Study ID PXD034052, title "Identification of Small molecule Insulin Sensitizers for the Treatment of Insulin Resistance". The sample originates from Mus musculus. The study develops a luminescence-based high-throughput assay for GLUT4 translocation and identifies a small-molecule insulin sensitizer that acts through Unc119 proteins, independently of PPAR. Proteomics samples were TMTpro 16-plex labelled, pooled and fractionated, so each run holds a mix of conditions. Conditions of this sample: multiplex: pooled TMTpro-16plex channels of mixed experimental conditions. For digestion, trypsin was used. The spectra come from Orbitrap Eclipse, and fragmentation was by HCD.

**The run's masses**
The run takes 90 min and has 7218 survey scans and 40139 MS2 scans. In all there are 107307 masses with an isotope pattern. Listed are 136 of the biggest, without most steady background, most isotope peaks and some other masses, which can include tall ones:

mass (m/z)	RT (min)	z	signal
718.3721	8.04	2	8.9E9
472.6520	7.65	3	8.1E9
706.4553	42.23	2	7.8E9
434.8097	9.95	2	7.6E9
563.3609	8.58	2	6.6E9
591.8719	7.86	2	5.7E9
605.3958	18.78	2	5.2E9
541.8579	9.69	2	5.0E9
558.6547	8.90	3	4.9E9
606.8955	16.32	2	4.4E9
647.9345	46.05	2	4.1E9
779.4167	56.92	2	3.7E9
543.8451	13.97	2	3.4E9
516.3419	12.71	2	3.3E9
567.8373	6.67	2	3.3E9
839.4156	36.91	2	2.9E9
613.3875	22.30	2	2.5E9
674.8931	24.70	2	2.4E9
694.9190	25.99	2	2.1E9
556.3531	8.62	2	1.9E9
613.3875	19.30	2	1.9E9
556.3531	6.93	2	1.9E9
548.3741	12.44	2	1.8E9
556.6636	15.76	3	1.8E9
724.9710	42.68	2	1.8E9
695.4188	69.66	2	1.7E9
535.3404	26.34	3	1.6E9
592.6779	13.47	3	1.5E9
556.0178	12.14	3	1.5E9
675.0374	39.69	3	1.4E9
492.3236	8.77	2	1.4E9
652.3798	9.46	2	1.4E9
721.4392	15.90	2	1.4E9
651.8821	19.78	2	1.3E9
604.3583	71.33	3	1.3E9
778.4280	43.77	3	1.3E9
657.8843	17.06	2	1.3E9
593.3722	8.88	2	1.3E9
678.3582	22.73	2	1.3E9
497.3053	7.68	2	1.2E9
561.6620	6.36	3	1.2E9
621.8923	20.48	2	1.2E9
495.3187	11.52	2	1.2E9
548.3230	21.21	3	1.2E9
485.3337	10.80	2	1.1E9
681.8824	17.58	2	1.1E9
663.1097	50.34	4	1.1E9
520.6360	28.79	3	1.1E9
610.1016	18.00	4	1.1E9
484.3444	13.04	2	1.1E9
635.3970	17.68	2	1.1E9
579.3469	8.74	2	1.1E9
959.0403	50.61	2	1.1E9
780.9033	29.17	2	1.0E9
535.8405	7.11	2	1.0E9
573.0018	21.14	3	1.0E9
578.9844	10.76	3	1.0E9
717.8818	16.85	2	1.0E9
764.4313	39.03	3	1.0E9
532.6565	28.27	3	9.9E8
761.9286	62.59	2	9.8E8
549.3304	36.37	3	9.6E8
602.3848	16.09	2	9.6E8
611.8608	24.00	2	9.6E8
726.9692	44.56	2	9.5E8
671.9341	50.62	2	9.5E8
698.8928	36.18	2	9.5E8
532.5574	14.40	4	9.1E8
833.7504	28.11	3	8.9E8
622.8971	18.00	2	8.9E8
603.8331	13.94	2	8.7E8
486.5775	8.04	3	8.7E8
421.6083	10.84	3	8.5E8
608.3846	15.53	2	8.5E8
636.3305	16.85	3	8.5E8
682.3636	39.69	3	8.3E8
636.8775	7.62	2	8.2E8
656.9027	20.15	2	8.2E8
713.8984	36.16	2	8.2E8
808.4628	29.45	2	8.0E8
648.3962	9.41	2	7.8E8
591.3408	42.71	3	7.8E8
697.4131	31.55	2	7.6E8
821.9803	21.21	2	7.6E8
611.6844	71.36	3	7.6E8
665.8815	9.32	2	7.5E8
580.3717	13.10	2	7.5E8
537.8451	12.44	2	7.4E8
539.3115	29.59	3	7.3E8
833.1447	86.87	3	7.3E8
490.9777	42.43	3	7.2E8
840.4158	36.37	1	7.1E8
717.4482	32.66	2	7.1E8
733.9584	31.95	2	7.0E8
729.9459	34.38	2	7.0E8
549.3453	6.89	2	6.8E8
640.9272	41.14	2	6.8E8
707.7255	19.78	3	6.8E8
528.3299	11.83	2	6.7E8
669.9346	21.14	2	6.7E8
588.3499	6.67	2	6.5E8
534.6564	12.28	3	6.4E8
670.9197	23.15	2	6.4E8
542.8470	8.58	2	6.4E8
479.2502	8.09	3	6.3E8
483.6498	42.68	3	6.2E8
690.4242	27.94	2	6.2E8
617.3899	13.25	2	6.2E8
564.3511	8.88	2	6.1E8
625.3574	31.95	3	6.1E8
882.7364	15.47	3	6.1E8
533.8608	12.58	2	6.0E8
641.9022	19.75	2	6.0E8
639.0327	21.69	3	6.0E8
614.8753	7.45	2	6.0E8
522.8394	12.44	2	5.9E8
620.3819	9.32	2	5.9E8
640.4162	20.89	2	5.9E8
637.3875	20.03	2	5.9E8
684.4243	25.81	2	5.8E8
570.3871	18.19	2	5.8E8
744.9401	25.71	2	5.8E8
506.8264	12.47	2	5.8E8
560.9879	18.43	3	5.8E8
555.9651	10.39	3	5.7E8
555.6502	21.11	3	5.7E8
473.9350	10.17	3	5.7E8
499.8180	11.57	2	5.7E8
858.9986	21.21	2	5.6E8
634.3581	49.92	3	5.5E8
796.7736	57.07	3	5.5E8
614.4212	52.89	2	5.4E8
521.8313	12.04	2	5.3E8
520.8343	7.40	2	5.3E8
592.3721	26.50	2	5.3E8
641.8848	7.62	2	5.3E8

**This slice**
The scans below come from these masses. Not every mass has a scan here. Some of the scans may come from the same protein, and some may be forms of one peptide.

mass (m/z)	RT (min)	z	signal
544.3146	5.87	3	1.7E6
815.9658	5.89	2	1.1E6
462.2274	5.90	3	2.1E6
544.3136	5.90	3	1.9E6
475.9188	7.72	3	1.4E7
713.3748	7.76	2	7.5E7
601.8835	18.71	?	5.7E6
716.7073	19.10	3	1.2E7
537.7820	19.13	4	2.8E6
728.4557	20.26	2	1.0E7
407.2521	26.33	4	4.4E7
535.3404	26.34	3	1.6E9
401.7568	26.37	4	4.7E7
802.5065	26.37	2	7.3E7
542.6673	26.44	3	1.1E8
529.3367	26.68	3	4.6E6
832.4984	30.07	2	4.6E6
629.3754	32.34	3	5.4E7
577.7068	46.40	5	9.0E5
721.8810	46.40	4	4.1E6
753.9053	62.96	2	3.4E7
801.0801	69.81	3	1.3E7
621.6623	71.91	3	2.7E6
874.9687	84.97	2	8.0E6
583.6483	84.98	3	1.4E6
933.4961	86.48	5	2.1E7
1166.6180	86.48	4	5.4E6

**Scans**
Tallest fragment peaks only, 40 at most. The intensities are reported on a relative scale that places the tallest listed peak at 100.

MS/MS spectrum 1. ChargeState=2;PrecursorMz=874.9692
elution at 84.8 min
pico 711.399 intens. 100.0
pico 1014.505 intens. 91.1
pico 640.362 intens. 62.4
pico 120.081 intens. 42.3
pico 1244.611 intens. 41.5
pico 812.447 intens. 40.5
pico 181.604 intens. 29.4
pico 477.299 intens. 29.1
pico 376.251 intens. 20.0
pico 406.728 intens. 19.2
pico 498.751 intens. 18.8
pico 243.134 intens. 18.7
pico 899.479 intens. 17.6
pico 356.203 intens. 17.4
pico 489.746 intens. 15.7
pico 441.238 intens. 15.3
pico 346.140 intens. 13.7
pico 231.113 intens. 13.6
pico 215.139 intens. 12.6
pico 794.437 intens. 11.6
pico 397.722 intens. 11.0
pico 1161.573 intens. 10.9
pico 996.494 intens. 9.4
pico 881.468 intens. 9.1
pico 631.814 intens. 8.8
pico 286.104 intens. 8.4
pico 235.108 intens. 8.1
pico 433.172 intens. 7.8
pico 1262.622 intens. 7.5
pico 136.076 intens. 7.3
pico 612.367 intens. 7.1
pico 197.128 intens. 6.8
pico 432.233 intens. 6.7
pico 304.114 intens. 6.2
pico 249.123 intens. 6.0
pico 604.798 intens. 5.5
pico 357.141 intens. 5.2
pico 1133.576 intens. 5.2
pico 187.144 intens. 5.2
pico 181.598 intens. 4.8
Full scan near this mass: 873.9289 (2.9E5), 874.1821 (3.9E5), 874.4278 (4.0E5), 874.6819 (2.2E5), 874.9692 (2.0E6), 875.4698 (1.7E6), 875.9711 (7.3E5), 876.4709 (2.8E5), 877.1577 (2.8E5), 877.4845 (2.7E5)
Explained peaks: 376.251 is b1 +[+304.2071]-A; 477.299 is b2 +T; 640.362 is b3 +Y; 711.399 is b4 +A; 812.447 is b5 +T; 899.479 is b6 +S; 1014.505 is b7 +D; 1161.573 is b8 +F; 1262.622 is b9 +T; 243.134 is y2-H2O; 794.437 is b5-H2O; 881.468 is b6-H2O; 996.494 is b7-H2O; 1244.611 is b9-H2O; 612.367 is a3; 1133.576 is a8; 187.144 is int TL-CO; 197.128 is int TL-H2O; 215.139 is int TL; 231.113 is int FT-H2O; 235.108 is int YA; 249.123 is int FT; 286.104 is int TSD-H2O; 304.114 is int TSD; 120.081 is imm F; 136.076 is imm Y
Proposed peptide: [+304.2071]-ATYATSDFTLLEL
Confidence: 99%
Alternative assignments: n/a
Protein: Protease 1 (P15636, Achromobacter lyticus), a common contaminant

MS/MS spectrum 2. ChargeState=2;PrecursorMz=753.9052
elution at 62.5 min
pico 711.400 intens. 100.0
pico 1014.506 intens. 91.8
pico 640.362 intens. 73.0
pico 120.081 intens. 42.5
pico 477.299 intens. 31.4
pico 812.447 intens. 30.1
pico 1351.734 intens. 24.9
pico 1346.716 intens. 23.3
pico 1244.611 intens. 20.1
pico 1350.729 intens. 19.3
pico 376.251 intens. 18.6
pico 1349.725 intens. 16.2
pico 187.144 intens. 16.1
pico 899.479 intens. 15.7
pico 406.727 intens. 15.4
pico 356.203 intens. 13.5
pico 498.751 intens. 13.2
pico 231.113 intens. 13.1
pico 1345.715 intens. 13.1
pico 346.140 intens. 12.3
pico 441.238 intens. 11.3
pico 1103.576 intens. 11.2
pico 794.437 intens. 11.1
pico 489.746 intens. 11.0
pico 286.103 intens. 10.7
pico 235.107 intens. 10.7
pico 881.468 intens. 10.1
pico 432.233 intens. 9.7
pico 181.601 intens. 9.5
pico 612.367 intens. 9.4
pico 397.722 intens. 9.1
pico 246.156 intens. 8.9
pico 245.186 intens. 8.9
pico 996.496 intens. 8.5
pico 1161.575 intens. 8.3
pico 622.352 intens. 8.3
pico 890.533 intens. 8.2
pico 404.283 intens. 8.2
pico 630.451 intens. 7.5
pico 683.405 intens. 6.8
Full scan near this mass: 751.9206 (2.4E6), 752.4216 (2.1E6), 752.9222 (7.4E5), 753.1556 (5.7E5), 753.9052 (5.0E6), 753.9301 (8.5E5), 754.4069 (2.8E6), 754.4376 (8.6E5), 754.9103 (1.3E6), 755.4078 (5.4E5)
Against scan 1, this peptide measures about 242.13 Da lighter. Shared peaks include scan 1's b1, b2, b3, b4, b5, b6, b7 and b8.
Explained peaks: 245.186 is y2 +LL; 376.251 is b1 +[+304.2071]-A; 477.299 is b2 +T; 640.362 is b3 +Y; 711.400 is b4 +A; 812.447 is b5 +T; 899.479 is b6 +S; 1014.506 is b7 +D; 1161.575 is b8 +F; 622.352 is b3-H2O; 794.437 is b5-H2O; 881.468 is b6-H2O; 996.496 is b7-H2O; 1244.611 is b9-H2O; 612.367 is a3; 683.405 is a4; 235.107 is int YA; 120.081 is imm F
Proposed peptide: [+304.2071]-ATYATSDFTLL
Confidence: 99%
Alternative assignments: n/a
Protein: Protease 1 (P15636, Achromobacter lyticus), a common contaminant

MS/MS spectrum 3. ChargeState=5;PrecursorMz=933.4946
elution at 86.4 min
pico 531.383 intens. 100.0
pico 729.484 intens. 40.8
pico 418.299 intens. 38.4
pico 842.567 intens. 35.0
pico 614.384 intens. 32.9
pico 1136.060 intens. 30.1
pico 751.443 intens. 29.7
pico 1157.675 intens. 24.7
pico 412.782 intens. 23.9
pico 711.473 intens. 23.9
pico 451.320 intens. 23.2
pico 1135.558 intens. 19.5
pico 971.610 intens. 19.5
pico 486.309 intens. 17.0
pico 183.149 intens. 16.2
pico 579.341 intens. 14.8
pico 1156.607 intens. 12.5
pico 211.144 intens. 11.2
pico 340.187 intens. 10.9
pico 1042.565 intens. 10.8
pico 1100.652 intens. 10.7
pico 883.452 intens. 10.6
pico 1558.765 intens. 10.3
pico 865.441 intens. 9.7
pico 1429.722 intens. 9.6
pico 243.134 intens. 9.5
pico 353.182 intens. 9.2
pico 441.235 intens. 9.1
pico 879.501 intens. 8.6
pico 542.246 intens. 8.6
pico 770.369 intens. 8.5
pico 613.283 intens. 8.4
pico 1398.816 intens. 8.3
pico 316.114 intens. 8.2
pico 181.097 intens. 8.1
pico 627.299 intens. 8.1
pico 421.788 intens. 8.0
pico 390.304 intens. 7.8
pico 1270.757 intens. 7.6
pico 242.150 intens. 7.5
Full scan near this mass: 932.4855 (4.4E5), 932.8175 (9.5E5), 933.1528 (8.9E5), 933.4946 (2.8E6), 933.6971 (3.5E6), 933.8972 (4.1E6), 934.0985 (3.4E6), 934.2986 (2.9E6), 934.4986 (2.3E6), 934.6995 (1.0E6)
Explained peaks: 451.320 is y1 +K[+304.2071]; 614.384 is y2 +Y; 751.443 is y3 +H; 879.501 is y4 +Q; 1042.565 is y5 +Y; 1156.607 is y6 +N; 1429.722 is y8 +C[+57.0215]L; 1558.765 is y9 +E; 1135.558 is y16 2+; 418.299 is b1 +[+304.2071]-I; 531.383 is b2 +I; 729.484 is b4 +PT; 842.567 is b5 +L; 971.610 is b6 +E; 1100.652 is b7 +E; 1157.675 is b8 +G; 1270.757 is b9 +L; 1398.816 is b10 +Q; 711.473 is b4-H2O; 390.304 is a1; 183.149 is int IP-CO; 211.144 is int IP; 242.150 is int LQ; 243.134 is int LE; 316.114 is int EEG; 340.187 is int PLE; 441.235 is int PTLE; 542.246 is int PLESD; 613.283 is int PLESDA; 627.299 is int PTLEEG; 1136.060 is y16 2+ M+1
Proposed peptide: [+304.2071]-IIPTLEEGLQLPSPTATSQLPLESDAVEC[+57.0215]LNYQHYK[+304.2071]
Confidence: 99%
Alternative assignments: n/a
Protein: Heterogeneous nuclear ribonucleoprotein K (Hnrnpk, P61979)

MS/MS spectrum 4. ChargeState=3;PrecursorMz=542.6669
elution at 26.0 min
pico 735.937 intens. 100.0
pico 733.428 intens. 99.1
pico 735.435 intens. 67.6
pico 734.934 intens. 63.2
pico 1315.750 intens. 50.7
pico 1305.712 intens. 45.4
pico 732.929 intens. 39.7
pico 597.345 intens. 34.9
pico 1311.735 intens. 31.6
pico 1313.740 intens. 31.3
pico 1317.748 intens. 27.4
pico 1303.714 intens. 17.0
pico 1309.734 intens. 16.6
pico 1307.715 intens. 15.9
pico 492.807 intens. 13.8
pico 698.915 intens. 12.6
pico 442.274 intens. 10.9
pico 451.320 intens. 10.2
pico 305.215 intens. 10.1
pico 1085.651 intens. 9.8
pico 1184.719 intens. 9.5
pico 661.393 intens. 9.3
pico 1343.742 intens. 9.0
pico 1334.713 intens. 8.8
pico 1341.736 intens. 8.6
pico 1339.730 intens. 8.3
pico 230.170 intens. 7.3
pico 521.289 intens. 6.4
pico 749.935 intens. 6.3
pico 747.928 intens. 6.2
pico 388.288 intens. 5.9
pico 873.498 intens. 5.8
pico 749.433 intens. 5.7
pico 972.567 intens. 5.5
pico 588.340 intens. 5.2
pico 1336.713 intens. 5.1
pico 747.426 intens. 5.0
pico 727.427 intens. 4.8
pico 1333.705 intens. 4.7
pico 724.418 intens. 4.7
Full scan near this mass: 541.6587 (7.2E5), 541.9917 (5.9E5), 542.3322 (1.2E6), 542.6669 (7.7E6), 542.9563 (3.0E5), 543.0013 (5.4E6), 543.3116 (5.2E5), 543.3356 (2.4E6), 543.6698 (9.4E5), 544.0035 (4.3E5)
Explained peaks: 451.320 is y1 +K[+304.2071]; 873.498 is y5; 972.567 is y6 +V; 1085.651 is y7 +L; 1184.719 is y8 +V; 442.274 is b1 +[+304.2071]-H; 588.340 is b8 2+; 305.215 is whole tag
Proposed peptide: [+304.2071]-HVLVTLGEK[+304.2071] with a sodium ion in place of a proton (+21.982 Da); the site is not settled
Confidence: 40%
Alternative assignments: anything else - 60%
Protein: Myosin light polypeptide 6 (Myl6, Q60605), if the peptide is right

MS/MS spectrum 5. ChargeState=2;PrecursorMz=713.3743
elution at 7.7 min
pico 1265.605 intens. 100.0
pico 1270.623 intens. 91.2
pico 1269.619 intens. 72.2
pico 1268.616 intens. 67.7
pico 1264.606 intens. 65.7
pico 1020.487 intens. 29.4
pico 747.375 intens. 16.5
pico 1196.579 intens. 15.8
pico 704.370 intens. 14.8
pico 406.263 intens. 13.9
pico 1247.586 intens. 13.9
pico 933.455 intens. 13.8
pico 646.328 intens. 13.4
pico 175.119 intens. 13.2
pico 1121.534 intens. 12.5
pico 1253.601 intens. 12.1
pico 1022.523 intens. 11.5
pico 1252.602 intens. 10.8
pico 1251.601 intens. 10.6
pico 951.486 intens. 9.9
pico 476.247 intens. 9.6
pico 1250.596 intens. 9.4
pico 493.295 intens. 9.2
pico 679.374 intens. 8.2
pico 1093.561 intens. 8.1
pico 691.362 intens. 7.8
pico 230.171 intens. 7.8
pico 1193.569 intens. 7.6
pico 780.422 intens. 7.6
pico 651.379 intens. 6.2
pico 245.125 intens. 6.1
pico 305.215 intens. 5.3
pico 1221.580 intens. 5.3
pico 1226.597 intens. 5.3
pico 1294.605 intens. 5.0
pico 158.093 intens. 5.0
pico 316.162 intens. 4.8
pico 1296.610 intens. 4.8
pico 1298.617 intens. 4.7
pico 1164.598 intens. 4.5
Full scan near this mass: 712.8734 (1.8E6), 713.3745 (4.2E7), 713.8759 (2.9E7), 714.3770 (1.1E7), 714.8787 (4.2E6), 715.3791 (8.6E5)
Explained peaks: 175.119 is y1 +R; 646.328 is y8; 747.375 is y9 +T; 933.455 is y10 +W; 1020.487 is y11 +S; 406.263 is b1 +[+304.2071]-T; 493.295 is b2 +S; 679.374 is b3 +W; 780.422 is b4 +T; 951.486 is b7 +GGG; 1022.523 is b8 +A; 1093.561 is b9 +A; 1164.598 is b10 +A; 158.093 is y1-NH3; 245.125 is y2-NH3; 316.162 is y3-NH3; 651.379 is a3; 704.370 is parent-H2O 2+; 305.215 is whole tag
Proposed peptide: [+304.2071]-TSWTGGGAAASR
Confidence: 99%
Alternative assignments: n/a
Protein: Protease 1 (P15636, Achromobacter lyticus), a common contaminant

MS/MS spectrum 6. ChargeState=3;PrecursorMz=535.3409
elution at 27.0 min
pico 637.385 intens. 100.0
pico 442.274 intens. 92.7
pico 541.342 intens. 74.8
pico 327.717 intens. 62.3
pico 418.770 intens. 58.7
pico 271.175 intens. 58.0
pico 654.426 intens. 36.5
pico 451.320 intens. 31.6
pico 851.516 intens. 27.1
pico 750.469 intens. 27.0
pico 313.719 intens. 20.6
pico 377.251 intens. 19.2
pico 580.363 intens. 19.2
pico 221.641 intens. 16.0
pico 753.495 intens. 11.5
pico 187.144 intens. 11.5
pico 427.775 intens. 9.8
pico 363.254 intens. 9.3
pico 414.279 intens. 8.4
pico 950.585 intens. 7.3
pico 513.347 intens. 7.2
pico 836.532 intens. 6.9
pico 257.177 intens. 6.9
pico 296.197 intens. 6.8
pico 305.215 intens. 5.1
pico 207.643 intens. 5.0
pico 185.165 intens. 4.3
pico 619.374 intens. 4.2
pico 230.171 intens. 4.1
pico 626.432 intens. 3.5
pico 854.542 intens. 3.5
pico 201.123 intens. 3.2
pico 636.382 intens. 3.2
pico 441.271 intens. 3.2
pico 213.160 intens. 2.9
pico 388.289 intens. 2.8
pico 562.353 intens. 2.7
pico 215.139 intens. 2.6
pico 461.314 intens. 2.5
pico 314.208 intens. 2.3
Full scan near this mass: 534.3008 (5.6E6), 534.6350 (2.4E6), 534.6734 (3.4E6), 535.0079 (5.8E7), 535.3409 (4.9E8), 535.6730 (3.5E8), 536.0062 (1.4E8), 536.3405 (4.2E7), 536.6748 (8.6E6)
Explained peaks: 451.320 is y1 +K[+304.2071]; 580.363 is y2 +E; 637.385 is y3 +G; 750.469 is y4 +L; 851.516 is y5 +T; 950.585 is y6 +V; 442.274 is b1 +[+304.2071]-H; 221.641 is b1 2+; 541.342 is b2 +V; 271.175 is b2 2+; 654.426 is b3 +L; 327.717 is b3 2+; 753.495 is b4 +V; 377.251 is b4 2+; 854.542 is b5 +T; 427.775 is b5 2+; 562.353 is y2-H2O; 619.374 is y3-H2O; 836.532 is b5-H2O; 418.770 is b5-H2O 2+; 414.279 is a1; 513.347 is a2; 626.432 is a3; 185.165 is int VL-CO; 187.144 is int TL-CO; 201.123 is int VT; 213.160 is int VL; 215.139 is int TL; 296.197 is int LVT-H2O; 314.208 is int LVT; 305.215 is whole tag
Proposed peptide: [+304.2071]-HVLVTLGEK[+304.2071]
Confidence: 99%
Alternative assignments: n/a
Protein: Myosin light polypeptide 6 (Myl6, Q60605)

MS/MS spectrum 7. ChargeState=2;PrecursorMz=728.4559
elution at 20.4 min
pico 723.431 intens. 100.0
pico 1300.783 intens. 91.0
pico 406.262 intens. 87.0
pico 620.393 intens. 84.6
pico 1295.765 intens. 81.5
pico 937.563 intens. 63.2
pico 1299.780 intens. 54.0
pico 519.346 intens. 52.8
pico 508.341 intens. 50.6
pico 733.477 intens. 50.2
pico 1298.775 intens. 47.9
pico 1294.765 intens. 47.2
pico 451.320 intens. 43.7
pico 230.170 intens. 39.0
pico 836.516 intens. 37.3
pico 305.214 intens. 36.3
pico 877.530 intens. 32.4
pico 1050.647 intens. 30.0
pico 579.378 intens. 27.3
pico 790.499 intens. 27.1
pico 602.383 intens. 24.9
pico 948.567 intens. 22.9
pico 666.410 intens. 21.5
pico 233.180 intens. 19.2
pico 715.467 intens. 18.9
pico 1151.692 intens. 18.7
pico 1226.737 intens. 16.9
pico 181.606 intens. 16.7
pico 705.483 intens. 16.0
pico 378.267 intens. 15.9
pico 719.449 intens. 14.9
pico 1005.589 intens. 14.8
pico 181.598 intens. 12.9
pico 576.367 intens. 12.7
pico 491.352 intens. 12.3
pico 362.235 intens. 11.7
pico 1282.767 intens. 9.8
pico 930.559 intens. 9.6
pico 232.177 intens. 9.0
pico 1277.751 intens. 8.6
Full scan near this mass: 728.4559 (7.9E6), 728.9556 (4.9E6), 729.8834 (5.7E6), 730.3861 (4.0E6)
Explained peaks: 451.320 is y1 +K[+304.2071]; 508.341 is y2 +G; 579.378 is y3 +A; 666.410 is y4 +S; 723.431 is y5 +G; 836.516 is y6 +I; 937.563 is y7 +T; 1050.647 is y8 +I; 406.262 is b1 +[+304.2071]-T; 519.346 is b2 +I; 620.393 is b3 +T; 733.477 is b4 +I; 790.499 is b5 +G; 877.530 is b6 +S; 948.567 is b7 +A; 1005.589 is b8 +G; 602.383 is b3-H2O; 715.467 is b4-H2O; 930.559 is b7-H2O; 378.267 is a1; 491.352 is a2; 705.483 is a4; 719.449 is parent-H2O 2+; 305.214 is whole tag
Proposed peptide: [+304.2071]-TITIGSAGK[+304.2071]
Confidence: 90%
Alternative assignments: [+304.2071]-TLTIGSAGK[+304.2071] - 5%
Protein: Kynurenine--oxoglutarate transaminase 3 (Kyat3, Q71RI9) (or a close relative)

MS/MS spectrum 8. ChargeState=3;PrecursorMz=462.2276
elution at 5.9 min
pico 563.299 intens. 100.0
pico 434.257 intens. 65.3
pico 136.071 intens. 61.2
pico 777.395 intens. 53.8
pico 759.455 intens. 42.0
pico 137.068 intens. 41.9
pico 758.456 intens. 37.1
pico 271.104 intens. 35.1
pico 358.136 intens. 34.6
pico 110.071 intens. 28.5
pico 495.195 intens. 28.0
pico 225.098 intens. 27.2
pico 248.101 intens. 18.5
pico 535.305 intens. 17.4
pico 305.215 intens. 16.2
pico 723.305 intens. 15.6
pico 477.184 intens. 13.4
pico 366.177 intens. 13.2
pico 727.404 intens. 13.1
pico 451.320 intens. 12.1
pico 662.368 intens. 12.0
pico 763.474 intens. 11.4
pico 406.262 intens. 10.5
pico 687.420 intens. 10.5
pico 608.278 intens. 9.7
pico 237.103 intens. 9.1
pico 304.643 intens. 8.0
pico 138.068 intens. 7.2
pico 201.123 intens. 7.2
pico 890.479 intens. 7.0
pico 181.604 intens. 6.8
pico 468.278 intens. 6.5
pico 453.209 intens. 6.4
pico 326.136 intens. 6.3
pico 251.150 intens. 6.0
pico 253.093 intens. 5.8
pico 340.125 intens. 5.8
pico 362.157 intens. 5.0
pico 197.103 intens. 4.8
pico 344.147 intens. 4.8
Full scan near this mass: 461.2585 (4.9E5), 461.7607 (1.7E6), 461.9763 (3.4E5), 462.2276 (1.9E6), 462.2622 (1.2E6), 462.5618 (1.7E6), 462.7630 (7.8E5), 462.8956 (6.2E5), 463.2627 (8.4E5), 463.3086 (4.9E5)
Explained peaks: 271.104 is y2 +HD; 358.136 is y3 +S; 495.195 is y4 +H; 248.101 is y4 2+; 608.278 is y5 +I; 304.643 is y5 2+; 723.305 is y6 +D; 362.157 is y6 2+; 434.257 is b1 +[+304.2071]-E; 563.299 is b2 +E; 662.368 is b3 +V; 777.395 is b4 +D; 890.479 is b5 +I; 253.093 is y2-H2O; 340.125 is y3-H2O; 477.184 is y4-H2O; 406.262 is a1; 535.305 is a2; 197.103 is int HS-CO; 225.098 is int HS; 251.150 is int IH; 326.136 is int EVD-H2O; 344.147 is int EVD; 366.177 is int DIH; 453.209 is int DIHS; 110.071 is imm H; 305.215 is whole tag
Proposed peptide: [+304.2071]-EEVDIHSHD
Confidence: 99%
Alternative assignments: n/a
Protein: N(4)-(beta-N-acetylglucosaminyl)-L-asparaginase (Aga, Q64191)

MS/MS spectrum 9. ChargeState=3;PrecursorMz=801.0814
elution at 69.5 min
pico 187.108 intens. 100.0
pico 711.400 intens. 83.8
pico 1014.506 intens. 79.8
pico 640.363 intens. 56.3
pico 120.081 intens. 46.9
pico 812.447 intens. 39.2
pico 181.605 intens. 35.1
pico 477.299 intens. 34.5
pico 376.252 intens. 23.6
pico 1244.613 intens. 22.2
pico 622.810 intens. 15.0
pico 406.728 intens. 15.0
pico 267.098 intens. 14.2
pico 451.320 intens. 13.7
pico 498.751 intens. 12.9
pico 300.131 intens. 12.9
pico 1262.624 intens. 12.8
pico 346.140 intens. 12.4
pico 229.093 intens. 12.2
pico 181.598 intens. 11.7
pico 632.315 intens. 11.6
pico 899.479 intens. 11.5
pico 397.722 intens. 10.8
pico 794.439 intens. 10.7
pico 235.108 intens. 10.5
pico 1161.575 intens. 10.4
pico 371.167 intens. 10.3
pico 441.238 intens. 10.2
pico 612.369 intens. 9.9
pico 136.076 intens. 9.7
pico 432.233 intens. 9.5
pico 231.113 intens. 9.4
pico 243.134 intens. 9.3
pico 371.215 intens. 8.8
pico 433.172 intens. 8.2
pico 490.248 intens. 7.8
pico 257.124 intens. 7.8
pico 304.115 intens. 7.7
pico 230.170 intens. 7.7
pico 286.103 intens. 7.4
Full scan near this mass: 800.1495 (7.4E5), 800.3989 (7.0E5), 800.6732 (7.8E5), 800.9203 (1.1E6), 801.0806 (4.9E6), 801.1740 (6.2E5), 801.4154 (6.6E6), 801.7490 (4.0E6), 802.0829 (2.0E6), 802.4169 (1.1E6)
Compared with scan 1, this peptide measures about 652.30 Da heavier. Recurring here: scan 1's b2, b3, b4, b5, b6, b7, b8 and b9.
Explained peaks: 187.108 is y2 +PA; 376.252 is b1 +[+304.2071]-A; 477.299 is b2 +T; 640.363 is b3 +Y; 711.400 is b4 +A; 812.447 is b5 +T; 899.479 is b6 +S; 1014.506 is b7 +D; 1161.575 is b8 +F; 1262.624 is b9 +T; 794.439 is b5-H2O; 1244.613 is b9-H2O; 612.369 is a3; 229.093 is int NN; 235.108 is int YA; 243.134 is int LE; 257.124 is int NAA; 286.103 is int TSD-H2O; 300.131 is int NNA; 304.115 is int TSD; 371.167 is int NNAA; 120.081 is imm F; 136.076 is imm Y
Proposed peptide: [+304.2071]-ATYATSDFTLLELNNAANPA
Confidence: 99%
Alternative assignments: n/a
Protein: Protease 1 (P15636, Achromobacter lyticus), a common contaminant

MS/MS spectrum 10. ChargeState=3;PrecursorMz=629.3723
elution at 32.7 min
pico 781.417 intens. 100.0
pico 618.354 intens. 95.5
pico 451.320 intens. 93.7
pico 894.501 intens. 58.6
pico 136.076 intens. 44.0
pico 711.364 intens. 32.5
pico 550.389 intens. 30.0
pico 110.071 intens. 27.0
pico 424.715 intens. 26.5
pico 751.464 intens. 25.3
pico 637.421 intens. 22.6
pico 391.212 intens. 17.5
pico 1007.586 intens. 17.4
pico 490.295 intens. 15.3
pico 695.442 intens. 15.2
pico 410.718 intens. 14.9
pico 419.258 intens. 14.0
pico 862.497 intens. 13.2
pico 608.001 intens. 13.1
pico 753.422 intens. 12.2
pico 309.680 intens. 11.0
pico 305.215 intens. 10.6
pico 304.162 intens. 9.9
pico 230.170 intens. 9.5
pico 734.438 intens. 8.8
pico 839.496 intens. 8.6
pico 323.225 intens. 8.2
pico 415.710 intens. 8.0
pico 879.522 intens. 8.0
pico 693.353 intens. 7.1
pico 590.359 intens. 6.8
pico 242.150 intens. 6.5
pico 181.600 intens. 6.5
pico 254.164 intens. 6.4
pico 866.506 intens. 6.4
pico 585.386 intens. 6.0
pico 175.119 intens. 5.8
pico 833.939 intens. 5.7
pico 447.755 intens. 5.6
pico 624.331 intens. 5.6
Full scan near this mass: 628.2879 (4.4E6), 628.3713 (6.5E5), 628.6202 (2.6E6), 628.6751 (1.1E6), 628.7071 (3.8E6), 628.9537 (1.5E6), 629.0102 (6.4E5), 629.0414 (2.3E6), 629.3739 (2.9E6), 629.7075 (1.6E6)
Explained peaks: 451.320 is y1 +K[+304.2071]; 550.389 is y2 +V; 637.421 is y3 +S; 751.464 is y4 +N; 879.522 is y5 +Q; 419.258 is b1 +[+304.2071]-N; 490.295 is b2 +A; 618.354 is b3 +Q; 781.417 is b4 +Y; 894.501 is b5 +L; 1007.586 is b6 +L; 862.497 is y5-NH3; 590.359 is a3; 753.422 is a4; 866.506 is a5; 242.150 is int LQ; 136.076 is imm Y; 305.215 is whole tag
Proposed peptide: [+304.2071]-NAQYLLQNSVK[+304.2071]
Confidence: 99%
Alternative assignments: n/a
Protein: Heterogeneous nuclear ribonucleoprotein K (Hnrnpk, P61979)

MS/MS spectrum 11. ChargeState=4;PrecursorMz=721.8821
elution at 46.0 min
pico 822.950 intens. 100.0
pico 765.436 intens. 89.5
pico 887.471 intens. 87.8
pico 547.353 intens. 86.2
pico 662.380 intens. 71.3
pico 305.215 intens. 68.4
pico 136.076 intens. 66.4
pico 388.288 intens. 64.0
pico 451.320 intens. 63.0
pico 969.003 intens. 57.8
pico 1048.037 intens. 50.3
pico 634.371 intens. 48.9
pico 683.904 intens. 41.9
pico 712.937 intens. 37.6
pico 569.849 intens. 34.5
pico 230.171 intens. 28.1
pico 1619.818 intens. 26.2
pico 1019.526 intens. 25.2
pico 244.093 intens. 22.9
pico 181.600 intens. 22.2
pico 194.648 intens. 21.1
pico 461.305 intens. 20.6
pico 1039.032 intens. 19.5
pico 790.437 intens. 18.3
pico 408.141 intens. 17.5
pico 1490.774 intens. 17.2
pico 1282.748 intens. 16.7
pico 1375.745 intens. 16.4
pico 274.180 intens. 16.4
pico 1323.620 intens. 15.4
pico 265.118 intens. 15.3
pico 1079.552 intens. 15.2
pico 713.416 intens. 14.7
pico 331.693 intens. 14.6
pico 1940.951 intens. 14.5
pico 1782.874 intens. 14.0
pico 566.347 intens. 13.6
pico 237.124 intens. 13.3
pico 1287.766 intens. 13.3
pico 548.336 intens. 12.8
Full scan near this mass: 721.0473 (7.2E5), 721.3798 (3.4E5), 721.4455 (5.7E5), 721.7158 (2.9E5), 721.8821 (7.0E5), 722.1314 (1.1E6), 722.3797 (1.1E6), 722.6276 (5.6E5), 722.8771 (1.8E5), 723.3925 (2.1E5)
Explained peaks: 451.320 is y1 +K[+304.2071]; 566.347 is y2 +D; 713.416 is y3 +F; 569.849 is y7 2+; 634.371 is y8 2+ +E; 683.904 is y9 2+ +V; 765.436 is y10 2+ +Y; 822.950 is y11 2+ +D; 887.471 is y12 2+ +E; 969.003 is y13 2+ +Y; 1019.526 is y14 2+ +T; 1048.037 is y15 2+ +G; 547.353 is b2 +NK[+304.2071]; 274.180 is b2 2+; 662.380 is b3 +D; 331.693 is b3 2+; 790.437 is b4 +Q; 548.336 is y2-H2O; 1039.032 is y15-H2O 2+; 237.124 is int TY-CO; 244.093 is int DQ; 265.118 is int TY; 408.141 is int YED; 136.076 is imm Y; 305.215 is whole tag
Proposed peptide: NK[+304.2071]DQGTYEDYVEGLRVFDK[+304.2071]
Confidence: 99%
Alternative assignments: n/a
Protein: Myosin light polypeptide 6 (Myl6, Q60605)

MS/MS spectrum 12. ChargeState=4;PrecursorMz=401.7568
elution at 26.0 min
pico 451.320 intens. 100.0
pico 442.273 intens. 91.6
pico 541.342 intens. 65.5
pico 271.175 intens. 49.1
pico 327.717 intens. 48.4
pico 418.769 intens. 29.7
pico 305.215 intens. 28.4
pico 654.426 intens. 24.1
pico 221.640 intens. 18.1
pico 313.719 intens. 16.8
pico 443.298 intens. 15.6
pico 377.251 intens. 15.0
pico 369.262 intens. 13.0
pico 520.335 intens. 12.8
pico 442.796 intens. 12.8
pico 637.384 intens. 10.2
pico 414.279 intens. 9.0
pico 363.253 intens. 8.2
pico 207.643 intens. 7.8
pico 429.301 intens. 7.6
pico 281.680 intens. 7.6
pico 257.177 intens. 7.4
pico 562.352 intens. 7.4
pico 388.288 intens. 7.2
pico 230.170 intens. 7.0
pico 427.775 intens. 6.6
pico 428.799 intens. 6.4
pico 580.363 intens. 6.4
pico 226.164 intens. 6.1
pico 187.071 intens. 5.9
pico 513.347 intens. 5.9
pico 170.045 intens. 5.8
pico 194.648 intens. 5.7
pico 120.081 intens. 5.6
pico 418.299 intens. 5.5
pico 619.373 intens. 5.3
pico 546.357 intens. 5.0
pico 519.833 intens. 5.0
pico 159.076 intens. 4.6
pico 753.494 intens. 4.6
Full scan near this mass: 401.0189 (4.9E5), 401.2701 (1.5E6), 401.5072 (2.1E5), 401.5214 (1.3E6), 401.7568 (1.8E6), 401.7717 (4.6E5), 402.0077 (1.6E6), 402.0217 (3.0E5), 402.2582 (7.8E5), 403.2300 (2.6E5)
Same neutral mass as scan 6, in a different charge state. Recurring here: that scan's b3, b3 2+, b4, b4 2+, b5 2+, y1, y2 and y3.
Explained peaks: 451.320 is y1 +K[+304.2071]; 226.164 is y1 2+; 580.363 is y2 +E; 637.384 is y3 +G; 442.273 is b1 +[+304.2071]-H; 221.640 is b1 2+; 541.342 is b2 +V; 271.175 is b2 2+; 654.426 is b3 +L; 327.717 is b3 2+; 753.494 is b4 +V; 377.251 is b4 2+; 427.775 is b5 2+ +T; 562.352 is y2-H2O; 281.680 is y2-H2O 2+; 619.373 is y3-H2O; 418.769 is b5-H2O 2+; 414.279 is a1; 513.347 is a2; 159.076 is int GE-CO; 187.071 is int GE; 305.215 is whole tag
Proposed peptide: [+304.2071]-HVLVTLGEK[+304.2071]
Confidence: 99%
Alternative assignments: n/a
Protein: Myosin light polypeptide 6 (Myl6, Q60605)

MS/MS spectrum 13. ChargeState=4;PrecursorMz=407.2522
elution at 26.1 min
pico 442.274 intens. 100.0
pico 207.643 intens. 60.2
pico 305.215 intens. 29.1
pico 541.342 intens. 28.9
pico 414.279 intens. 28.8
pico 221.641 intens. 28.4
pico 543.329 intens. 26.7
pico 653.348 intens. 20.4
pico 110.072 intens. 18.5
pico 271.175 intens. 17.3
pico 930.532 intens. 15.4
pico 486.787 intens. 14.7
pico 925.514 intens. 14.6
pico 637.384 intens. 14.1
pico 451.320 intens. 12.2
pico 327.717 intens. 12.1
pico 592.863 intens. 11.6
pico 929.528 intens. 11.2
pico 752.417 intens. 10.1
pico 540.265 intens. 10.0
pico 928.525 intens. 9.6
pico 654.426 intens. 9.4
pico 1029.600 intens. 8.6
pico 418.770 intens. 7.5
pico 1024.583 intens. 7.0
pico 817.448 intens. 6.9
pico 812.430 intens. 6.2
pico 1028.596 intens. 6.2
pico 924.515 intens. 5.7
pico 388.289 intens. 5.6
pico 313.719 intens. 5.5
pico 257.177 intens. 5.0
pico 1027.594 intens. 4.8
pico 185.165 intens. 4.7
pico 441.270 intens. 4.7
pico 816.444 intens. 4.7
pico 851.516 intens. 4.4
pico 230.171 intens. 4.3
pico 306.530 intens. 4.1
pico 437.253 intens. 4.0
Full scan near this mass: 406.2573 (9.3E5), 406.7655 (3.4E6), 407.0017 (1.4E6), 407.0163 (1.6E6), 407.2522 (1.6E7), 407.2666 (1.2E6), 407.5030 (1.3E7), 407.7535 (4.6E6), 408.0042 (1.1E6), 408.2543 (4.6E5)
Relative to scan 6, the neutral mass is about 21.98 Da heavier. Shared peaks include scan 6's b1, b1 2+, b2, b2 2+, b3, b3 2+ and y1.
Explained peaks: 451.320 is y1 +K[+304.2071]; 437.253 is y5 2+; 486.787 is y6 2+ +V; 543.329 is y7 2+ +L; 592.863 is y8 2+ +V; 442.274 is b1 +[+304.2071]-H; 221.641 is b1 2+; 541.342 is b2 +V; 271.175 is b2 2+; 654.426 is b3 +L; 327.717 is b3 2+; 418.770 is b5-H2O 2+; 414.279 is a1; 110.072 is imm H; 305.215 is whole tag
Proposed peptide: [+304.2071]-HVLVTLGEK[+304.2071] with a sodium ion in place of a proton (+21.982 Da) (unlocalised)
Confidence: 90%
Alternative assignments: n/a
Protein: Myosin light polypeptide 6 (Myl6, Q60605)

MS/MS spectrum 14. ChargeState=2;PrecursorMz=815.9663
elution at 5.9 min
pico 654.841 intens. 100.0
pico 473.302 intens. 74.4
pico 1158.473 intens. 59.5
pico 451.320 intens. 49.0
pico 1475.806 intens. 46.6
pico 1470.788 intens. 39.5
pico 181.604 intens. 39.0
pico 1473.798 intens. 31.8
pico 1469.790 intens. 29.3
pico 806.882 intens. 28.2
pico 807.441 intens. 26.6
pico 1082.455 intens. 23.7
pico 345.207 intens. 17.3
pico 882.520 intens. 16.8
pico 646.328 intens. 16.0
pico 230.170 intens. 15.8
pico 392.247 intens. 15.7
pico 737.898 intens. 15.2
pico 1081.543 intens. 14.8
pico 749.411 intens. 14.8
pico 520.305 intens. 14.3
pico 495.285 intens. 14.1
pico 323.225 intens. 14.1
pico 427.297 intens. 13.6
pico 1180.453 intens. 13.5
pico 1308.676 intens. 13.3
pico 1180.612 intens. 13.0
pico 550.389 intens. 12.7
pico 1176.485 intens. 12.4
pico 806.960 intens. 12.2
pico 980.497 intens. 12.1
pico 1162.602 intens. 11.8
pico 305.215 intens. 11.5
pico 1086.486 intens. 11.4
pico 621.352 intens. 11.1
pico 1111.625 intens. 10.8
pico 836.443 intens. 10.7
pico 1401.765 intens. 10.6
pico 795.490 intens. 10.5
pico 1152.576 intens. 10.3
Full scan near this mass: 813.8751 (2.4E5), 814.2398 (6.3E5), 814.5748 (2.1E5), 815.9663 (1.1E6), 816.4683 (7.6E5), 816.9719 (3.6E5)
Explained peaks: 451.320 is y1 +K[+304.2071]; 550.389 is y2 +V; 795.490 is y5 +GST; 882.520 is y6 +S; 1111.625 is y8 +TQ; 392.247 is b1 +[+304.2071]-S; 520.305 is b2 +Q; 621.352 is b3 +T; 749.411 is b4 +Q; 836.443 is b5 +S; 980.497 is b7 +GS; 1081.543 is b8 +T; 1180.612 is b9 +V; 1162.602 is b9-H2O; 806.960 is parent-H2O 2+; 305.215 is whole tag
Proposed peptide: [+304.2071]-SQTQSGSTVK[+304.2071]
Confidence: 99%
Alternative assignments: n/a
Protein: Protease 1 (P15636, Achromobacter lyticus), a common contaminant

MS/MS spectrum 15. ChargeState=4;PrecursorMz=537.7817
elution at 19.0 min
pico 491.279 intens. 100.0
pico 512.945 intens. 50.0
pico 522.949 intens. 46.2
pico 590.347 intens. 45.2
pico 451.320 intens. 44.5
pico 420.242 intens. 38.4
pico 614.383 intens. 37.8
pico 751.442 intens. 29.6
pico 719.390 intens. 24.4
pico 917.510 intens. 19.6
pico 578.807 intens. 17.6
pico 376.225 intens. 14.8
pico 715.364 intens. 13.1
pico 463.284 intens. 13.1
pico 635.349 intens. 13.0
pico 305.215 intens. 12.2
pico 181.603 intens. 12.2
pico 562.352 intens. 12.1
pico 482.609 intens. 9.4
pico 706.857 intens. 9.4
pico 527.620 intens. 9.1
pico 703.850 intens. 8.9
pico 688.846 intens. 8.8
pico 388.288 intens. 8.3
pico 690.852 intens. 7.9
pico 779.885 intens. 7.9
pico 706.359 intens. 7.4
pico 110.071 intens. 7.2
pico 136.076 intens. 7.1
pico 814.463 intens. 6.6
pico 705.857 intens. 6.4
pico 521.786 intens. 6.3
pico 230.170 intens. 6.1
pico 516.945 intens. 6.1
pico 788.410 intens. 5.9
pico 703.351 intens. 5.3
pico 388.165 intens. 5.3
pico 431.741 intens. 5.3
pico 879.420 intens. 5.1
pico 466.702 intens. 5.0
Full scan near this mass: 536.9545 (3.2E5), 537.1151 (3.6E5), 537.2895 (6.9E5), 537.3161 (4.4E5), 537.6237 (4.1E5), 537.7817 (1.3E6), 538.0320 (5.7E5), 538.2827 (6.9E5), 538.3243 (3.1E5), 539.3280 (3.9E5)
Against scan 3, the neutral mass is about 2515.34 Da lighter. The peaks in common include that scan's y1, y2 and y3.
Explained peaks: 451.320 is y1 +K[+304.2071]; 614.383 is y2 +Y; 751.442 is y3 +H; 376.225 is y3 2+; 521.786 is y5 2+ +YQ; 578.807 is y6 2+ +N; 635.349 is y7 2+ +L; 715.364 is y8 2+ +C[+57.0215]; 779.885 is y9 2+ +E; 420.242 is b1 +[+304.2071]-D; 491.279 is b2 +A; 590.347 is b3 +V; 719.390 is b4 +E; 879.420 is b5 +C[+57.0215]; 431.741 is y4-NH3 2+; 706.857 is y8-NH3 2+; 463.284 is a2; 562.352 is a3; 388.165 is int C[+57.0215]LN; 110.071 is imm H; 136.076 is imm Y; 305.215 is whole tag
Proposed peptide: [+304.2071]-DAVEC[+57.0215]LNYQHYK[+304.2071]
Confidence: 99%
Alternative assignments: n/a
Protein: Heterogeneous nuclear ribonucleoprotein K (Hnrnpk, P61979)

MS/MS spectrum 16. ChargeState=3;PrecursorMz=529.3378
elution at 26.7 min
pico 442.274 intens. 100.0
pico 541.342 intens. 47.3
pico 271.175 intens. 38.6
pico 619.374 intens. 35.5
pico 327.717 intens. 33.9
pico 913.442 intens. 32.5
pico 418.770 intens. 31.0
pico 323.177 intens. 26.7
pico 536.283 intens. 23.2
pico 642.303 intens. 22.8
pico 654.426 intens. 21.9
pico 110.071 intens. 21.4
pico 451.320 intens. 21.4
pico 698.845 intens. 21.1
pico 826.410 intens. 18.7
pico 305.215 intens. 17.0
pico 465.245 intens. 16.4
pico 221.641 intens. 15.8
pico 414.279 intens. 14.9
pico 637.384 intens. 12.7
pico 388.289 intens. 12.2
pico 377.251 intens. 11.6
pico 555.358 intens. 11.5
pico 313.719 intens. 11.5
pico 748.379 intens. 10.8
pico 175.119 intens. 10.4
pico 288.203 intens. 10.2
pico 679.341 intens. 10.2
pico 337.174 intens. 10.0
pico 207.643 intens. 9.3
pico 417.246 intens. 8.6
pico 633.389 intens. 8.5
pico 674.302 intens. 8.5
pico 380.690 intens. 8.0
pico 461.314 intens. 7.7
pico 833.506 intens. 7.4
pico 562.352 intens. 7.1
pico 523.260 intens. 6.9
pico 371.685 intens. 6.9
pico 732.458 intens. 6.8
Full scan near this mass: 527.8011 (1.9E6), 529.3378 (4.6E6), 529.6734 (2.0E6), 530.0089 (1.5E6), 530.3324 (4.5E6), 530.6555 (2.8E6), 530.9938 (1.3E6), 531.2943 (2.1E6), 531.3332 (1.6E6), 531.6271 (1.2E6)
Compared with scan 12, the neutral mass is about 18.01 Da lighter. Shared peaks include scan 12's b1, b1 2+, b2, b2 2+, b3, b3 2+, b4 2+ and y1. Shifted by that mass: scan 12's y2 to 562.352, y3 to 619.374.
Explained peaks: 451.320 is y1 +K[+304.2071]; 562.352 is y2 +E[-18.0106]; 619.374 is y3 +G; 732.458 is y4 +L; 833.506 is y5 +T; 442.274 is b1 +[+304.2071]-H; 221.641 is b1 2+; 541.342 is b2 +V; 271.175 is b2 2+; 654.426 is b3 +L; 327.717 is b3 2+; 377.251 is b4 2+ +V; 418.770 is b5-H2O 2+; 414.279 is a1; 110.071 is imm H; 305.215 is whole tag
Proposed peptide: [+304.2071]-HVLVTLGE[-18.0106]K[+304.2071]
Confidence: 55%
Alternative assignments: [+304.2071]-HVLVT[-18.0106]LGEK[+304.2071] - 35%
Protein: Myosin light polypeptide 6 (Myl6, Q60605)

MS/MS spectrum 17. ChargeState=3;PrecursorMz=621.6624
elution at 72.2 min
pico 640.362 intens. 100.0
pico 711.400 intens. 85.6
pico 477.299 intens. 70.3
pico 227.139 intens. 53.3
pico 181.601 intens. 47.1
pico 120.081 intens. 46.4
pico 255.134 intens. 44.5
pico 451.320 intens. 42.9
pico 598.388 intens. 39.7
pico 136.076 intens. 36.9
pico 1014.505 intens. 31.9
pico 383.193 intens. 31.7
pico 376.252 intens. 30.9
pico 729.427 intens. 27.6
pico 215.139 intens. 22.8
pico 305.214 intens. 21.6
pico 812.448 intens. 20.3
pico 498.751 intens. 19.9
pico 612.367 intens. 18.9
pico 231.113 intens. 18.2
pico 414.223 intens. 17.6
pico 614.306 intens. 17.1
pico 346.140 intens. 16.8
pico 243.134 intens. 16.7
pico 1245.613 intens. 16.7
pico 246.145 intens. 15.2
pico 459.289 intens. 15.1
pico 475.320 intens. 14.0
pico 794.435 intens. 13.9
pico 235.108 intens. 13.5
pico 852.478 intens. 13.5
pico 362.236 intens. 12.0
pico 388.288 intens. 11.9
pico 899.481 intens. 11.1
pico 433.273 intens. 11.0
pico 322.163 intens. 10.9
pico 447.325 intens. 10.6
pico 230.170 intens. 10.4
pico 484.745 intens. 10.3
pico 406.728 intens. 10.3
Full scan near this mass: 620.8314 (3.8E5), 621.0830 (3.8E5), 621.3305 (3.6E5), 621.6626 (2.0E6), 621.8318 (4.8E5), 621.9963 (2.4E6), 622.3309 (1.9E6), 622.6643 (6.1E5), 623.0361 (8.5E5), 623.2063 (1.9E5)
Against scan 1, the neutral mass is about 114.04 Da heavier. Shared peaks include scan 1's b1, b2, b3, b4, b5, b6 and b7.
Explained peaks: 246.145 is y2 +LN; 376.252 is b1 +[+304.2071]-A; 477.299 is b2 +T; 640.362 is b3 +Y; 711.400 is b4 +A; 812.448 is b5 +T; 899.481 is b6 +S; 1014.505 is b7 +D; 459.289 is b2-H2O; 794.435 is b5-H2O; 612.367 is a3; 215.139 is int TL; 235.108 is int YA; 243.134 is int LE; 120.081 is imm F; 136.076 is imm Y; 305.214 is whole tag
Proposed peptide: [+304.2071]-ATYATSDFTLLELN
Confidence: 99%
Alternative assignments: n/a
Protein: Protease 1 (P15636, Achromobacter lyticus), a common contaminant

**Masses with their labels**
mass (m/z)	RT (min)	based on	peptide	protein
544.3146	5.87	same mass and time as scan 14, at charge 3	[+304.2071]-SQTQSGSTVK[+304.2071]	Protease 1 (P15636) of Achromobacter lyticus, a contaminant
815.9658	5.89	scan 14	[+304.2071]-SQTQSGSTVK[+304.2071]	Protease 1 (P15636) of Achromobacter lyticus, a contaminant
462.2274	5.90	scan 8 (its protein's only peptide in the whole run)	[+304.2071]-EEVDIHSHD	Aga (rests on one peptide)
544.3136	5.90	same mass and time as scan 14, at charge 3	[+304.2071]-SQTQSGSTVK[+304.2071]	Protease 1 (P15636) of Achromobacter lyticus, a contaminant
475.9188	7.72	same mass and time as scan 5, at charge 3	[+304.2071]-TSWTGGGAAASR	Protease 1 (P15636) of Achromobacter lyticus, a contaminant
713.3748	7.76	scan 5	[+304.2071]-TSWTGGGAAASR	Protease 1 (P15636) of Achromobacter lyticus, a contaminant
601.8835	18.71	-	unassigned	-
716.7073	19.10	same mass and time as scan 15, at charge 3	[+304.2071]-DAVEC[+57.0215]LNYQHYK[+304.2071]	Hnrnpk
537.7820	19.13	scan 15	[+304.2071]-DAVEC[+57.0215]LNYQHYK[+304.2071]	Hnrnpk
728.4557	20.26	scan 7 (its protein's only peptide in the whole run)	[+304.2071]-TITIGSAGK[+304.2071]	Kyat3 (or a close relative) (rests on one peptide)
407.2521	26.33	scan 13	[+304.2071]-HVLVTLGEK[+304.2071] plus a sodium ion in place of a proton (+21.982 Da), site not determined	Myl6
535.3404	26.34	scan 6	[+304.2071]-HVLVTLGEK[+304.2071]	Myl6
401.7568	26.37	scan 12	[+304.2071]-HVLVTLGEK[+304.2071]	Myl6
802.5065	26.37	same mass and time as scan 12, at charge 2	[+304.2071]-HVLVTLGEK[+304.2071]	Myl6
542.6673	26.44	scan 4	[+304.2071]-HVLVTLGEK[+304.2071] plus a sodium ion in place of a proton (+21.982 Da), site not determined (only a guess)	Myl6, if the peptide is right
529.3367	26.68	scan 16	[+304.2071]-HVLVTLGE[-18.0106]K[+304.2071] (site uncertain)	Myl6
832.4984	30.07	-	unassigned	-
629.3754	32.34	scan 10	[+304.2071]-NAQYLLQNSVK[+304.2071]	Hnrnpk
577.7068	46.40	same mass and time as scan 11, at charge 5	NK[+304.2071]DQGTYEDYVEGLRVFDK[+304.2071]	Myl6
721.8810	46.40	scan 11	NK[+304.2071]DQGTYEDYVEGLRVFDK[+304.2071]	Myl6
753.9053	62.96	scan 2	[+304.2071]-ATYATSDFTLL	Protease 1 (P15636) of Achromobacter lyticus, a contaminant
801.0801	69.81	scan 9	[+304.2071]-ATYATSDFTLLELNNAANPA	Protease 1 (P15636) of Achromobacter lyticus, a contaminant
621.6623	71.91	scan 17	[+304.2071]-ATYATSDFTLLELN	Protease 1 (P15636) of Achromobacter lyticus, a contaminant
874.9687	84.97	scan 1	[+304.2071]-ATYATSDFTLLEL	Protease 1 (P15636) of Achromobacter lyticus, a contaminant
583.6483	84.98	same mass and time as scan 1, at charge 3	[+304.2071]-ATYATSDFTLLEL	Protease 1 (P15636) of Achromobacter lyticus, a contaminant
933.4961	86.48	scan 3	[+304.2071]-IIPTLEEGLQLPSPTATSQLPLESDAVEC[+57.0215]LNYQHYK[+304.2071]	Hnrnpk
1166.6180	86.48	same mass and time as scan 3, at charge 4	[+304.2071]-IIPTLEEGLQLPSPTATSQLPLESDAVEC[+57.0215]LNYQHYK[+304.2071]	Hnrnpk

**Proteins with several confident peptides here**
- Scans 1, 2, 5, 9, 14 and 17: 6 peptides of Protease 1 (P15636, Achromobacter lyticus), a common contaminant. These scans cover residues 302-331 and 437-448 of its 653 residues.
- Scans 3, 10 and 15: 3 peptides of Heterogeneous nuclear ribonucleoprotein K (Hnrnpk, P61979). These scans cover residues 104-139 and 446-456 of its 463 residues.
- Scans 6, 11, 12, 13 and 16: 2 peptides of Myosin light polypeptide 6 (Myl6, Q60605). These scans cover residues 80-98 and 111-119 of its 151 residues. Scan 4 may belong here too.